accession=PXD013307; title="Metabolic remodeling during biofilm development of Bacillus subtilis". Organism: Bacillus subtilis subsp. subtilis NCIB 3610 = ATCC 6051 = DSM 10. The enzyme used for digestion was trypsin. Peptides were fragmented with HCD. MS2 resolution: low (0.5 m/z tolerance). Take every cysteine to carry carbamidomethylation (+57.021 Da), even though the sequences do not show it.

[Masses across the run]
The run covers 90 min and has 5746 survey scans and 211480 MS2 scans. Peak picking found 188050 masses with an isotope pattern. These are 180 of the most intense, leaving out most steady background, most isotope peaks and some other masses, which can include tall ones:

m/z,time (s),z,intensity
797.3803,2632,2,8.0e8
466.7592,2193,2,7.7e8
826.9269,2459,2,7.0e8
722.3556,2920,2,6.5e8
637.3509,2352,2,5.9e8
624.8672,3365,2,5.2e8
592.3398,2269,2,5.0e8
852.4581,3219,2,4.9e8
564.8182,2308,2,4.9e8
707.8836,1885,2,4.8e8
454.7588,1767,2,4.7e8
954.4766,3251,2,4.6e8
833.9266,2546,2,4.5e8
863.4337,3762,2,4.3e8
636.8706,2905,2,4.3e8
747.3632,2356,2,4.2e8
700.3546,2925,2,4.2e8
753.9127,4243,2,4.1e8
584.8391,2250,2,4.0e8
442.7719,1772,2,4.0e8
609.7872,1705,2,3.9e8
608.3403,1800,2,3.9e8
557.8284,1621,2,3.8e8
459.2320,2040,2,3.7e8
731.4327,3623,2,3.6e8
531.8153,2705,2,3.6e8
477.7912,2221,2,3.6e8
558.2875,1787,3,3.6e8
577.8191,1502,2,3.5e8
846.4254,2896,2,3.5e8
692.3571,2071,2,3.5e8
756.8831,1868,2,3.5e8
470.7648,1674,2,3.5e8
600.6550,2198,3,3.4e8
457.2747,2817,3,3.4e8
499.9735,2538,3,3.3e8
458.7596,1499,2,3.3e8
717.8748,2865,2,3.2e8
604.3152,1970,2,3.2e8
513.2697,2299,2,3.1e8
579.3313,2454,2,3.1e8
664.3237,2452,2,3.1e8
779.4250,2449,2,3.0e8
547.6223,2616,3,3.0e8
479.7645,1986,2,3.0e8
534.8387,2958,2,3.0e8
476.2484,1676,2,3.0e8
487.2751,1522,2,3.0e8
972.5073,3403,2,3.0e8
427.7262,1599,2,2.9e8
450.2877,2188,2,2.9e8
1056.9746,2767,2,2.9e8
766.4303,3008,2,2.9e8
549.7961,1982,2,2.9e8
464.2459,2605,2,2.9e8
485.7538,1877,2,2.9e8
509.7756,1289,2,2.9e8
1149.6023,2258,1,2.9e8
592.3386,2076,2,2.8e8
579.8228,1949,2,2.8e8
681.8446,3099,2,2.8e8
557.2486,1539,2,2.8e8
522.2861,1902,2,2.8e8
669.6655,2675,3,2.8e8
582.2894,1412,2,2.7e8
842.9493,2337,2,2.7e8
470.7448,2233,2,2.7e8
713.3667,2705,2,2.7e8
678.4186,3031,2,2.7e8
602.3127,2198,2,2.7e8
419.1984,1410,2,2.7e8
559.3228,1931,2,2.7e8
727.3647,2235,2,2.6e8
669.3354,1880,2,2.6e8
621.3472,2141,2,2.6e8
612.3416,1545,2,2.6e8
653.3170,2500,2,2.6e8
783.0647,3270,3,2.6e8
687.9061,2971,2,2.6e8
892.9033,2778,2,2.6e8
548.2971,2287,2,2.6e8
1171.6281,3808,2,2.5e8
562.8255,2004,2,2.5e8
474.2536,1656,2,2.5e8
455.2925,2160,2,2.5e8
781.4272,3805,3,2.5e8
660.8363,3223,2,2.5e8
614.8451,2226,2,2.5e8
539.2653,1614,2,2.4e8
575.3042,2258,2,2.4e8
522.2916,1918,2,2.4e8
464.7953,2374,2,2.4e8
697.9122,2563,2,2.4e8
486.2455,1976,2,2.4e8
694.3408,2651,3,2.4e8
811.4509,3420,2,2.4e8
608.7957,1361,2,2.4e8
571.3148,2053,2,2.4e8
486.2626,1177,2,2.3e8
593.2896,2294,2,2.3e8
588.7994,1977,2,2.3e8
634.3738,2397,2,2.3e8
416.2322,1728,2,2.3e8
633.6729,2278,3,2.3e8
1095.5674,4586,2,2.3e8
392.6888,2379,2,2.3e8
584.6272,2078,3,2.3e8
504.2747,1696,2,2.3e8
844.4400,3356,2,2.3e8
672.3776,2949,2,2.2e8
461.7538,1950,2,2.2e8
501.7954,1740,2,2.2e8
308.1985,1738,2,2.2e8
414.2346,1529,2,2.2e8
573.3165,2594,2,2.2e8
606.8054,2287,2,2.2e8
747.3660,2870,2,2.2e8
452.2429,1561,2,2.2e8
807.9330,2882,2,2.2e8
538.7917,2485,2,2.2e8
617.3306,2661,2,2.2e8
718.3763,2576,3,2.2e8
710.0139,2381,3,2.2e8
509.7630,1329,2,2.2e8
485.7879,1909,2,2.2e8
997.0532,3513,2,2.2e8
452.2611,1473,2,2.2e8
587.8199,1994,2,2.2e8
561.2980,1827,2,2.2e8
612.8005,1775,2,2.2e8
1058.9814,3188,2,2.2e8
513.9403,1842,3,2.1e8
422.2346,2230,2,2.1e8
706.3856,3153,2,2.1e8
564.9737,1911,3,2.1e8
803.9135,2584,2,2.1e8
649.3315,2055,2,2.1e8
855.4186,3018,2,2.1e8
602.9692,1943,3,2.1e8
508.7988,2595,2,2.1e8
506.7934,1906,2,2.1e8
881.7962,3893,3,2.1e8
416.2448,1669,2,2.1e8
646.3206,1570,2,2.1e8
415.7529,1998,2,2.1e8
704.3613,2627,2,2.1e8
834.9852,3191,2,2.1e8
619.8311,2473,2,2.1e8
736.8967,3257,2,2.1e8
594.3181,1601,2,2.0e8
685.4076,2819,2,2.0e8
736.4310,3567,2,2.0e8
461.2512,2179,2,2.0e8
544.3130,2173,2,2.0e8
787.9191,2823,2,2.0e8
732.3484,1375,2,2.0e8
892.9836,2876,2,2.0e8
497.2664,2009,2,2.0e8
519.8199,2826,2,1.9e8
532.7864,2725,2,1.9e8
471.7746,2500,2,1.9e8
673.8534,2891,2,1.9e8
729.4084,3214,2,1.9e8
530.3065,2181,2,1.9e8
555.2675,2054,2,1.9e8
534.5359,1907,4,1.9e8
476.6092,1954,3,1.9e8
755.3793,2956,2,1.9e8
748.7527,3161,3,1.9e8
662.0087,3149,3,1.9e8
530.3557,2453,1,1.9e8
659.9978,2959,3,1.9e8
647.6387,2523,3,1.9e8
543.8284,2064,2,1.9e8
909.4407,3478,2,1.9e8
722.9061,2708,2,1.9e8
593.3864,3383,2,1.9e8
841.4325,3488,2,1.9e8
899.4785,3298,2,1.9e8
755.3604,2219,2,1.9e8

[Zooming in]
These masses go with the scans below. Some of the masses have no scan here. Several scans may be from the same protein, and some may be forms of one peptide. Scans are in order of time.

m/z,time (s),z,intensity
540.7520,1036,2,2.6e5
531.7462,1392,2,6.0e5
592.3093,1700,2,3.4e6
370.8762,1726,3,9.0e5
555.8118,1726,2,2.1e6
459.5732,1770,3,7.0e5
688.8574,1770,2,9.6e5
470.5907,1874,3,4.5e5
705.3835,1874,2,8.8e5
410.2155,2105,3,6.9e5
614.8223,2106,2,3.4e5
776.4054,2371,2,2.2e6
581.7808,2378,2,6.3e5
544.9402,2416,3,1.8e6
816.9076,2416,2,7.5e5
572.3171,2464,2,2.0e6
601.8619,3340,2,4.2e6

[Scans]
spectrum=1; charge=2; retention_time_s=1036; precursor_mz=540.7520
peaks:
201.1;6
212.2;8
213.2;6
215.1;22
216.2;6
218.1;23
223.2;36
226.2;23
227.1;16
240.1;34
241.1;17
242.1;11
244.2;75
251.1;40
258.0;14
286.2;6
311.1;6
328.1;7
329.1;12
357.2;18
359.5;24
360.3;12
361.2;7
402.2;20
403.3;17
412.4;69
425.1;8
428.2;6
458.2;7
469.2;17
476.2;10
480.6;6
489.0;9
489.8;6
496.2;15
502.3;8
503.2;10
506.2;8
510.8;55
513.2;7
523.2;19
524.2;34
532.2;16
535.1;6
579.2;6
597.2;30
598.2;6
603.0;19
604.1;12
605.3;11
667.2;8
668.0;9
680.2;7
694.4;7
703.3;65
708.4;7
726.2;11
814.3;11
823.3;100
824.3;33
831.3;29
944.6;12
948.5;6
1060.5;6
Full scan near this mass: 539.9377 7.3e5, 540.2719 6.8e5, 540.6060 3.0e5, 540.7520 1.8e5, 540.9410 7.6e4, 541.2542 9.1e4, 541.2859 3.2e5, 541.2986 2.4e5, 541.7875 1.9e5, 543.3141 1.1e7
Peptide call: EQPETASYR
Estimated probability: 0.99
Interpreted peaks: 425.1 y3, 496.2 y4, 597.2 y5, 823.3 y7, 412.4 y7 2+, 476.2 y8 2+, 258.0 b2, 579.2 y5-H2O, 708.4 y6-H2O, 240.1 b2-H2O, 726.2 y6 or b7-NH3, 598.2 y5 isotope, 824.3 y7 isotope

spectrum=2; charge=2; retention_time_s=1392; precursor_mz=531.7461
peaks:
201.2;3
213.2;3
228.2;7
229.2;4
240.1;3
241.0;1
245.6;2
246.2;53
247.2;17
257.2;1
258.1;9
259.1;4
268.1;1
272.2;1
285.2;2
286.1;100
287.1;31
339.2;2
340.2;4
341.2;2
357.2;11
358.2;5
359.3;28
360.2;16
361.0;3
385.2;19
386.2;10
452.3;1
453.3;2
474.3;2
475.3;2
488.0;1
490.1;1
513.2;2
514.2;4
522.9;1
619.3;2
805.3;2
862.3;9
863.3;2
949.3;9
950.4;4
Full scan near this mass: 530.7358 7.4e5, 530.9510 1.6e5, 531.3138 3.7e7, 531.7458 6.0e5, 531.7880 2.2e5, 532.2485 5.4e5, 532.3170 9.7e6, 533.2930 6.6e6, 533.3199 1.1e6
Peptide call: ISGGEEEWR
Estimated probability: 0.90
Interpreted peaks: 862.3 y7, 949.3 y8, 201.2 b2, 258.1 b3, 240.1 b3-H2O, 863.3 y7 isotope, 950.4 y8 isotope

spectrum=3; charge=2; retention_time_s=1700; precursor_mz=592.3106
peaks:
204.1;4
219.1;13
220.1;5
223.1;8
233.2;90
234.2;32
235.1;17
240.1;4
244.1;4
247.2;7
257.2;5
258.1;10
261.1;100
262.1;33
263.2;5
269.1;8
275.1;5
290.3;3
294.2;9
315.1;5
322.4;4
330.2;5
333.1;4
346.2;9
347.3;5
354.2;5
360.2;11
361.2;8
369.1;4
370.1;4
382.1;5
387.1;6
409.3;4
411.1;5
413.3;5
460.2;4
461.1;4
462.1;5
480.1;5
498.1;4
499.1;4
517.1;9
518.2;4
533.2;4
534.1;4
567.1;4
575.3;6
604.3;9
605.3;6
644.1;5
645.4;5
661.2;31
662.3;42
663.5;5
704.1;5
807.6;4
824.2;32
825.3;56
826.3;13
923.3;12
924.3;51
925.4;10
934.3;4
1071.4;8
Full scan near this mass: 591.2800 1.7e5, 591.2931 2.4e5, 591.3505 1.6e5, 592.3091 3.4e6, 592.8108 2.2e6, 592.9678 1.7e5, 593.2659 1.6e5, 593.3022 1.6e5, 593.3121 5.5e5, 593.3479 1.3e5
Peptide call: IFVYGSGNAQK
Estimated probability: 0.99
Interpreted peaks: 275.1 y2, 346.2 y3, 460.2 y4, 517.1 y5, 604.3 y6, 661.2 y7, 824.2 y8, 923.3 y9, 261.1 b2, 360.2 b3, 257.2 y2-H2O, 258.1 y2-NH3, 644.1 y7-NH3, 233.2 a2, 518.2 y5 isotope

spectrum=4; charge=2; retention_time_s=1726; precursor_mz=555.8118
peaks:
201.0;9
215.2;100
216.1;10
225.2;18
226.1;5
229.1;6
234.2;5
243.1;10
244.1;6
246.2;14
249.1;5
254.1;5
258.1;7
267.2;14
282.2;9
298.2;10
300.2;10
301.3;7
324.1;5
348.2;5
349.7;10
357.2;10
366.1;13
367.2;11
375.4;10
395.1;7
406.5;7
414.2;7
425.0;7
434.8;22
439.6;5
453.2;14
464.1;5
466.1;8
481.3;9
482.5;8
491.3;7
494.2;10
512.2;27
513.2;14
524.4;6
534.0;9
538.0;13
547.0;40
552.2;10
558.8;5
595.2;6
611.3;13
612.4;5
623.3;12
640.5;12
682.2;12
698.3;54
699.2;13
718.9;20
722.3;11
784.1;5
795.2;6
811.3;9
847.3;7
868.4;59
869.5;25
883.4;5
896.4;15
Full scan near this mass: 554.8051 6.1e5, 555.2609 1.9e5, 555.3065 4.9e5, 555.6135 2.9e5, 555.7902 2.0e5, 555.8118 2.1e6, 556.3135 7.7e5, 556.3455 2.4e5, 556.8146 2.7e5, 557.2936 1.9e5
Peptide call: EIGLSVHEVK
Estimated probability: 0.99
Interpreted peaks: 246.2 y2, 512.2 y4, 611.3 y5, 698.3 y6, 349.7 y6 2+, 811.3 y7, 868.4 y8, 434.8 y8 2+, 491.3 y9 2+, 243.1 b2, 300.2 b3, 229.1 y2-NH3, 357.2 y3-H2O, 494.2 y4-H2O, 225.2 b2-H2O, 282.2 b3-H2O, 395.1 b4-H2O, 847.3 b8-H2O, 215.2 a2, 547.0 prec-H2O 2+, 612.4 y5 isotope, 699.2 y6 isotope, 869.5 y8 isotope

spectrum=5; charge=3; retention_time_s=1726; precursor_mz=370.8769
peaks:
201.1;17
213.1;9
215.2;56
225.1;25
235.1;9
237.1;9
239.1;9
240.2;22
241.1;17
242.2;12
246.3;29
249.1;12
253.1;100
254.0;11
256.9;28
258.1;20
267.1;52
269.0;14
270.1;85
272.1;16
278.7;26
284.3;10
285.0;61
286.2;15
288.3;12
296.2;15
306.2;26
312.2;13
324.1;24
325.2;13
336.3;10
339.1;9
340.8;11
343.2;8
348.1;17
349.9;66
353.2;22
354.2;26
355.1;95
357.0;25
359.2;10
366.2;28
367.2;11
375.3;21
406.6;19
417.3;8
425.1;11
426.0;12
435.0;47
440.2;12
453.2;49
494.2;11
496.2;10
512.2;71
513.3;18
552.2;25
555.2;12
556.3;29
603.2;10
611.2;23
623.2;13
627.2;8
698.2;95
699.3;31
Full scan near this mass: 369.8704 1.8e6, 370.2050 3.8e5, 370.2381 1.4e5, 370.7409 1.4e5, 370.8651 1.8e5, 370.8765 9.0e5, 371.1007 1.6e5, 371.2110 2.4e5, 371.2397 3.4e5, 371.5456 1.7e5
Same neutral mass as scan 4, in a different charge state and at about the same time. Recurring here: that scan's y4, y5, y6, y6 2+ and y8 2+.
Peptide call: EIGLSVHEVK
Estimated probability: 0.99
Interpreted peaks: 375.3 y3, 512.2 y4, 611.2 y5, 306.2 y5 2+, 698.2 y6, 349.9 y6 2+, 435.0 y8 2+, 215.2 a2, 272.1 a3, 513.3 y4 isotope, 699.3 y6 isotope

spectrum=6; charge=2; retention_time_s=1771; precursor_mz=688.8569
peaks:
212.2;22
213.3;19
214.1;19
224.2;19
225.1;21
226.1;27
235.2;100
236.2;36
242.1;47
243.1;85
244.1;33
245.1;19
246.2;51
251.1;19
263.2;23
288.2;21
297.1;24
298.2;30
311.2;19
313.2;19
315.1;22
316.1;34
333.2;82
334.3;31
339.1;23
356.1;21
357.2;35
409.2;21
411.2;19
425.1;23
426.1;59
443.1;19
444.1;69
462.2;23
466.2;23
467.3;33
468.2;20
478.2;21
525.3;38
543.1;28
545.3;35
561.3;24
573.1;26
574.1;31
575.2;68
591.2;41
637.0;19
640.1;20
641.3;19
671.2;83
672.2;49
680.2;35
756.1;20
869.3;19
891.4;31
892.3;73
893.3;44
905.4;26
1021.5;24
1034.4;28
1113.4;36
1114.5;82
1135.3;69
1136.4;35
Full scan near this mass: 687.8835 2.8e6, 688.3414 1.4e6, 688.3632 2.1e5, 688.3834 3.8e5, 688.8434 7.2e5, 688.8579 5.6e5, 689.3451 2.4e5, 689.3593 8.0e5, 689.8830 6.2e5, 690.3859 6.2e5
Peptide call: KLTESNIEEWK
Estimated probability: 0.99
Interpreted peaks: 333.2 y2, 462.2 y3, 591.2 y4, 905.4 y7, 1034.4 y8, 1135.3 y9, 242.1 b2, 224.2 b2-H2O, 225.1 b2-NH3, 315.1 a3 or y2-H2O, 680.2 prec-H2O 2+, 1136.4 y9 isotope

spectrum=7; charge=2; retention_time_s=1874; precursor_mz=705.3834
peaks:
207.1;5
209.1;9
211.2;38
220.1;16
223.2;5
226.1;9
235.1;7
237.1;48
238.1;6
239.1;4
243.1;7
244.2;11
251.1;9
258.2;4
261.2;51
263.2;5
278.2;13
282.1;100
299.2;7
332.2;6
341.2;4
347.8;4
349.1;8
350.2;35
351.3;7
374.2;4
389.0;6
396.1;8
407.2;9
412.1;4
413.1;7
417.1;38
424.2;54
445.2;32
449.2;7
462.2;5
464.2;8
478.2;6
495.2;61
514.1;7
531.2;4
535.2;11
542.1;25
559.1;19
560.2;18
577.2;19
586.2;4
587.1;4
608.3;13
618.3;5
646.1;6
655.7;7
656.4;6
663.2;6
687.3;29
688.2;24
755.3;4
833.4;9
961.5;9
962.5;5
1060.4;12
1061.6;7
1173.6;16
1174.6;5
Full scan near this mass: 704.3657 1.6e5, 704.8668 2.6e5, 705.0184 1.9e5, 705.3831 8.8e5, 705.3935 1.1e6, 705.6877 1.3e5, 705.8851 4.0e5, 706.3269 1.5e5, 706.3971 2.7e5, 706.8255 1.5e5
Peptide call: VHLVQAVQAGMEK
Estimated probability: 0.99
Interpreted peaks: 407.2 y3, 464.2 y4, 535.2 y5, 833.4 y8, 417.1 y8 2+, 961.5 y9, 1060.4 y10, 1173.6 y11, 237.1 b2, 350.2 b3, 449.2 b4, 577.2 b5, 258.2 y2-H2O, 389.0 y3-H2O, 220.1 b2-NH3, 209.1 a2, 351.3 b3 isotope, 962.5 y9 isotope, 1061.6 y10 isotope, 1174.6 y11 isotope

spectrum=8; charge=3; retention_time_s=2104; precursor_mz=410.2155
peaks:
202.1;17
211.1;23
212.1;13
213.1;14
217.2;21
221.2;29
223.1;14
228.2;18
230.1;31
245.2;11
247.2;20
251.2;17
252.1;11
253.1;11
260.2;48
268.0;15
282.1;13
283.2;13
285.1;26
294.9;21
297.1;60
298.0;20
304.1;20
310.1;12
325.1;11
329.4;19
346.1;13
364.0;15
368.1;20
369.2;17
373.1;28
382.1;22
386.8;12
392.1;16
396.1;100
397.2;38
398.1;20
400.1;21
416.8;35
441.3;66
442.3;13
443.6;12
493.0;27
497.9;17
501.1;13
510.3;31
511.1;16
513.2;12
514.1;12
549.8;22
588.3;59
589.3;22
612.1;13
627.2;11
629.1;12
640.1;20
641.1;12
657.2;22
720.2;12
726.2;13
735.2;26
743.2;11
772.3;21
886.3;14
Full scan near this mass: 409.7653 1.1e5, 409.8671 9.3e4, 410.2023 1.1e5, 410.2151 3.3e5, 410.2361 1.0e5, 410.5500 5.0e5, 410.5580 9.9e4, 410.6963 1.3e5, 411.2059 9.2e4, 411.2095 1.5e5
Peptide call: LNDNDFHILK
Estimated probability: 0.99
Interpreted peaks: 260.2 y2, 373.1 y3, 510.3 y4, 657.2 y5, 329.4 y5 2+, 772.3 y6, 386.8 y6 2+, 886.3 y7, 443.6 y7 2+, 501.1 y8 2+

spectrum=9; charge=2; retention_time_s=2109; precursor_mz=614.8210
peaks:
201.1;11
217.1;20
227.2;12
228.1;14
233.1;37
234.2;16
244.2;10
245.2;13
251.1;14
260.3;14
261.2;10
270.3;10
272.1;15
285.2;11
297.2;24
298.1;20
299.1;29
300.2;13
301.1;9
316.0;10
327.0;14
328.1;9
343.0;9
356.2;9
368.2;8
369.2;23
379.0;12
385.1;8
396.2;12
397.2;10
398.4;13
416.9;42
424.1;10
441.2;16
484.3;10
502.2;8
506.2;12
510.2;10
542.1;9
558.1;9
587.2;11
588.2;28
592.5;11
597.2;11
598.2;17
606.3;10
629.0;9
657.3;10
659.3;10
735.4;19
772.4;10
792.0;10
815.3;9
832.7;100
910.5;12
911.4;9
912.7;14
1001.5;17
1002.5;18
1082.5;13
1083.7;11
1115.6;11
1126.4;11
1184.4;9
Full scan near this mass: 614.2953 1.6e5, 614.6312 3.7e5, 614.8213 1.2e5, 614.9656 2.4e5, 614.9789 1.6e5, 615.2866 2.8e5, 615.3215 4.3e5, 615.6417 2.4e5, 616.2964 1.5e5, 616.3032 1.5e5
Same neutral mass as scan 8, at another charge and at about the same time. Shared peaks include that scan's y2, y4, y5 and y6.
Peptide call: LNDNDFHILK
Estimated probability: 0.90
Interpreted peaks: 260.3 y2, 510.2 y4, 657.3 y5, 772.4 y6, 1001.5 y8, 1115.6 y9, 228.1 b2, 1082.5 b9, 1083.7 b9 isotope

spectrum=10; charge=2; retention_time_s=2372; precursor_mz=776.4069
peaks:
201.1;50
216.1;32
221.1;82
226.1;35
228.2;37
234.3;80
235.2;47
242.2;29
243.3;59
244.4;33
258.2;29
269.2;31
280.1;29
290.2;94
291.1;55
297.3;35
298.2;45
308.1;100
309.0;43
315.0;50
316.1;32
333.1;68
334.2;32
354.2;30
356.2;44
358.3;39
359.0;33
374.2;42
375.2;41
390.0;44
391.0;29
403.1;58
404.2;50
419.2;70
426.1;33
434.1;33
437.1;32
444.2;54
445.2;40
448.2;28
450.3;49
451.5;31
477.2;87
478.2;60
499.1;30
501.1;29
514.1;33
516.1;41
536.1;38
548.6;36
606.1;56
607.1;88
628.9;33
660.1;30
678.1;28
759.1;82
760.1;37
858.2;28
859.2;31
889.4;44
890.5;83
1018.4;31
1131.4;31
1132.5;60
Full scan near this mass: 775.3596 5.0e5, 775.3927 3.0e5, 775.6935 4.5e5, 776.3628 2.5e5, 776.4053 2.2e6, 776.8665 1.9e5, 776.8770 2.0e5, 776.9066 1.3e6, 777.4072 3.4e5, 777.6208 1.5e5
Peptide call: GYSINQLAVESGVSK
Estimated probability: 0.99
Interpreted peaks: 234.3 y2, 333.1 y3, 390.0 y4, 477.2 y5, 606.1 y6, 889.4 y9, 1131.4 y11, 221.1 b2, 308.1 b3, 403.1 b4-H2O, 280.1 a3

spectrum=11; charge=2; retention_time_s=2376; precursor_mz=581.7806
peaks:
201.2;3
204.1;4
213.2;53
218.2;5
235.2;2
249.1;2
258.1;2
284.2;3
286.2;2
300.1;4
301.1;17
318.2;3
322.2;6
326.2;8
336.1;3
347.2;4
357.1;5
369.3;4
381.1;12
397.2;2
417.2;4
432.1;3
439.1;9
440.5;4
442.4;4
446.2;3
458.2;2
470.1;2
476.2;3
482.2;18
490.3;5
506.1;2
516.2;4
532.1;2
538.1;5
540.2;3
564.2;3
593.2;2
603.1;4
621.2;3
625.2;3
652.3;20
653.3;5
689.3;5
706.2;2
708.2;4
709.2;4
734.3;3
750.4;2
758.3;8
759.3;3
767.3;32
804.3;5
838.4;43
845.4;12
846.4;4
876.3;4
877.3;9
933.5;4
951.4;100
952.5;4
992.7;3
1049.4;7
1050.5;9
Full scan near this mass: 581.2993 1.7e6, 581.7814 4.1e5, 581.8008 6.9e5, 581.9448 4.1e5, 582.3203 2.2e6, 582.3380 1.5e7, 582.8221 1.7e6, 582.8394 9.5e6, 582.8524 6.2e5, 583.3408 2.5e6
Peptide call: LGFSGYSEFR
Estimated probability: 0.90
Interpreted peaks: 322.2 y2, 538.1 y4, 758.3 y6, 845.4 y7, 1049.4 y9, 318.2 b3, 625.2 b6, 300.1 b3-H2O, 301.1 b3-NH3, 759.3 y6 isotope, 846.4 y7 isotope

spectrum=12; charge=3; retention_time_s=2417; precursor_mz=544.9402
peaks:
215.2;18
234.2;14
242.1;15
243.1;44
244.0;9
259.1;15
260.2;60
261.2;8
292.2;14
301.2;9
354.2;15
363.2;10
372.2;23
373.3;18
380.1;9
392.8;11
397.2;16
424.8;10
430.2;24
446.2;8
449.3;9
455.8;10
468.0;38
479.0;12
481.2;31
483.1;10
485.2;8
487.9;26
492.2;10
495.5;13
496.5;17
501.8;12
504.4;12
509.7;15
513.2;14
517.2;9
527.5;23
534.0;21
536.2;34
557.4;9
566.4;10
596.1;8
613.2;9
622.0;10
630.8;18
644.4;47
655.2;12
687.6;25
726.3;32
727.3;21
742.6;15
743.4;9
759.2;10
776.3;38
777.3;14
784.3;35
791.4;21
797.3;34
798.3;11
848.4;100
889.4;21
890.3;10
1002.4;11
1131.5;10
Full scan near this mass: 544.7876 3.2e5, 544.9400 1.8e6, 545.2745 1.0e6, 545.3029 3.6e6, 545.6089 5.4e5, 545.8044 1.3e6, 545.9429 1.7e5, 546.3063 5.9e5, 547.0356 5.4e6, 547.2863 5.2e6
Peptide call: MQLEELINQHYSK
Estimated probability: 0.99
Interpreted peaks: 234.2 y2, 397.2 y3, 776.3 y6, 889.4 y7, 1002.4 y8, 501.8 y8 2+, 1131.5 y9, 566.4 y9 2+, 630.8 y10 2+, 687.6 y11 2+, 260.2 b2, 242.1 b2-H2O, 243.1 b2-NH3, 485.2 b4-NH3, 613.2 b5-H2O, 777.3 y6 isotope, 890.3 y7 isotope

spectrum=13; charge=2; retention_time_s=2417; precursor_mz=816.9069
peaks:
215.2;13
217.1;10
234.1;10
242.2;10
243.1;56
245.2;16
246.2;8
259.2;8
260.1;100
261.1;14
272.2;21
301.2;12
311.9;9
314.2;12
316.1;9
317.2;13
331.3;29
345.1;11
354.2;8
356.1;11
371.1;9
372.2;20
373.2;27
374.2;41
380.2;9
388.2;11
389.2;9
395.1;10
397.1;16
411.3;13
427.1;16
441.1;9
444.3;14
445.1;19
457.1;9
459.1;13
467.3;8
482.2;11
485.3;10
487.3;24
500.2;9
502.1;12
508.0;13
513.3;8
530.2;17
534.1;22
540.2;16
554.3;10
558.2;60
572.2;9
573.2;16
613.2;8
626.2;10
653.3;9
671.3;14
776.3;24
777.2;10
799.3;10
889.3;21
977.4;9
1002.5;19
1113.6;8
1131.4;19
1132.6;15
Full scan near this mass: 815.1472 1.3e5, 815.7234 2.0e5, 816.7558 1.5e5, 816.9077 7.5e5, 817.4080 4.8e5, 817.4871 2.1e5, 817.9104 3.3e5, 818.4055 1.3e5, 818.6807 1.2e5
The same neutral mass as scan 12, in a different charge state and at about the same time. The peaks in common include scan 12's b2, y2, y3, y6, y7, y8 and y9.
Peptide call: MQLEELINQHYSK
Estimated probability: 0.99
Interpreted peaks: 234.1 y2, 397.1 y3, 534.1 y4, 776.3 y6, 889.3 y7, 445.1 y7 2+, 1002.5 y8, 1131.4 y9, 260.1 b2, 373.2 b3, 502.1 b4, 243.1 b2-NH3, 356.1 b3-NH3, 613.2 b5-H2O, 345.1 a3, 777.2 y6 isotope

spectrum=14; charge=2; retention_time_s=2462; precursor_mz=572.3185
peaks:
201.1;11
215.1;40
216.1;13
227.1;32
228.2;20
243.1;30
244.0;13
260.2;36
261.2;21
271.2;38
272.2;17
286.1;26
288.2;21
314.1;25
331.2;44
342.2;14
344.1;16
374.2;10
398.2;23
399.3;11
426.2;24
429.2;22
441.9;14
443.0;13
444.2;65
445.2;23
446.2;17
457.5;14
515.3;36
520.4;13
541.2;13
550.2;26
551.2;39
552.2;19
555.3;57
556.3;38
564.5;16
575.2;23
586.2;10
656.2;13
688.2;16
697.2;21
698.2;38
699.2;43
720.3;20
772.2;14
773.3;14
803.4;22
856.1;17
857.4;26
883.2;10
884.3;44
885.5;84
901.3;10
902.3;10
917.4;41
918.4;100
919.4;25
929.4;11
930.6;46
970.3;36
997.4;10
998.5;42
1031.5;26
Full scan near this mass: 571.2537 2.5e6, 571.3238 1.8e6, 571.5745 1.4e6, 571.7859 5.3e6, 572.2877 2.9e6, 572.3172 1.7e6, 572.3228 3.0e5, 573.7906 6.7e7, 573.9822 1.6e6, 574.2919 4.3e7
Peptide call: LLDDIEANLK
Estimated probability: 0.99
Interpreted peaks: 260.2 y2, 374.2 y3, 344.1 y6 2+, 917.4 y8, 227.1 b2, 342.2 b3, 699.2 b6, 884.3 b8, 997.4 b9, 243.1 y2-NH3, 314.1 a3, 429.2 a4

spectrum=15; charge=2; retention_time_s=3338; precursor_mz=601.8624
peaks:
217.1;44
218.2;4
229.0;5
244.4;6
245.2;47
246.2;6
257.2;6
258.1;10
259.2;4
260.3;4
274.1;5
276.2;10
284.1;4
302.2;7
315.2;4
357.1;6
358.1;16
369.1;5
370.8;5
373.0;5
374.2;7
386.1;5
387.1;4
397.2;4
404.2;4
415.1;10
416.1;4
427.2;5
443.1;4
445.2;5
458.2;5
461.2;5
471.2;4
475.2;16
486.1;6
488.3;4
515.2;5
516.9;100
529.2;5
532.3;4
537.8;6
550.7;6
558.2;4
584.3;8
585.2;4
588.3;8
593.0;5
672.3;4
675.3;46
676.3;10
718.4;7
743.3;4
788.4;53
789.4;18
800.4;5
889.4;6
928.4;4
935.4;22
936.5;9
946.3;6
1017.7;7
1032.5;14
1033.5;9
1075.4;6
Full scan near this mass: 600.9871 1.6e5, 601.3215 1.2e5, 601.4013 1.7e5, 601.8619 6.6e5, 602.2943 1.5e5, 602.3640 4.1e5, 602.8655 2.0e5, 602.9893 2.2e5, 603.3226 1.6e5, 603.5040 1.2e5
Peptide call: GIPFISITNLK
Estimated probability: 0.99
Interpreted peaks: 260.3 y2, 374.2 y3, 475.2 y4, 588.3 y5, 675.3 y6, 788.4 y7, 935.4 y8, 1032.5 y9, 516.9 y9 2+, 415.1 b4, 458.2 y4-NH3, 397.2 b4-H2O, 416.1 b4 isotope, 676.3 y6 isotope, 789.4 y7 isotope, 936.5 y8 isotope, 1033.5 y9 isotope

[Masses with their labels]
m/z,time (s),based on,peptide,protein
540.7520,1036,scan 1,EQPETASYR,slrR
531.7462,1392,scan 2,ISGGEEEWR,slrR
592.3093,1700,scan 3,IFVYGSGNAQK,glvR
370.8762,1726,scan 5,EIGLSVHEVK,slrR
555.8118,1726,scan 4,EIGLSVHEVK,slrR
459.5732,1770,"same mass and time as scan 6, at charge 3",KLTESNIEEWK,slrR
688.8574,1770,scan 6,KLTESNIEEWK,slrR
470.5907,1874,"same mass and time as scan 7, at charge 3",VHLVQAVQAGMEK,slrR
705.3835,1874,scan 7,VHLVQAVQAGMEK,slrR
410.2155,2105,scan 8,LNDNDFHILK,glvR
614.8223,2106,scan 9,LNDNDFHILK,glvR
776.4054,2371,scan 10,GYSINQLAVESGVSK,slrR
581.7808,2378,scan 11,LGFSGYSEFR,glvR
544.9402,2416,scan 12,MQLEELINQHYSK,glvR
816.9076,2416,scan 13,MQLEELINQHYSK,glvR
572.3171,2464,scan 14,LLDDIEANLK,glvR
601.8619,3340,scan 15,GIPFISITNLK,glvR

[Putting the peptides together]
- Scans 1, 2, 4, 5, 6, 7 and 10: 6 peptides of HTH-type transcriptional regulator SlrR (slrR, P71049). These scans cover residues 14-28, 72-93, 106-114, 117-127 and 135-144 of its 152 residues.
- Scans 3, 8, 9, 11, 12, 13, 14 and 15: 6 peptides of HTH-type transcriptional regulator GlvR (glvR, P54717). These scans cover residues 1-23, 58-67, 87-96, 116-126 and 188-198 of its 254 residues.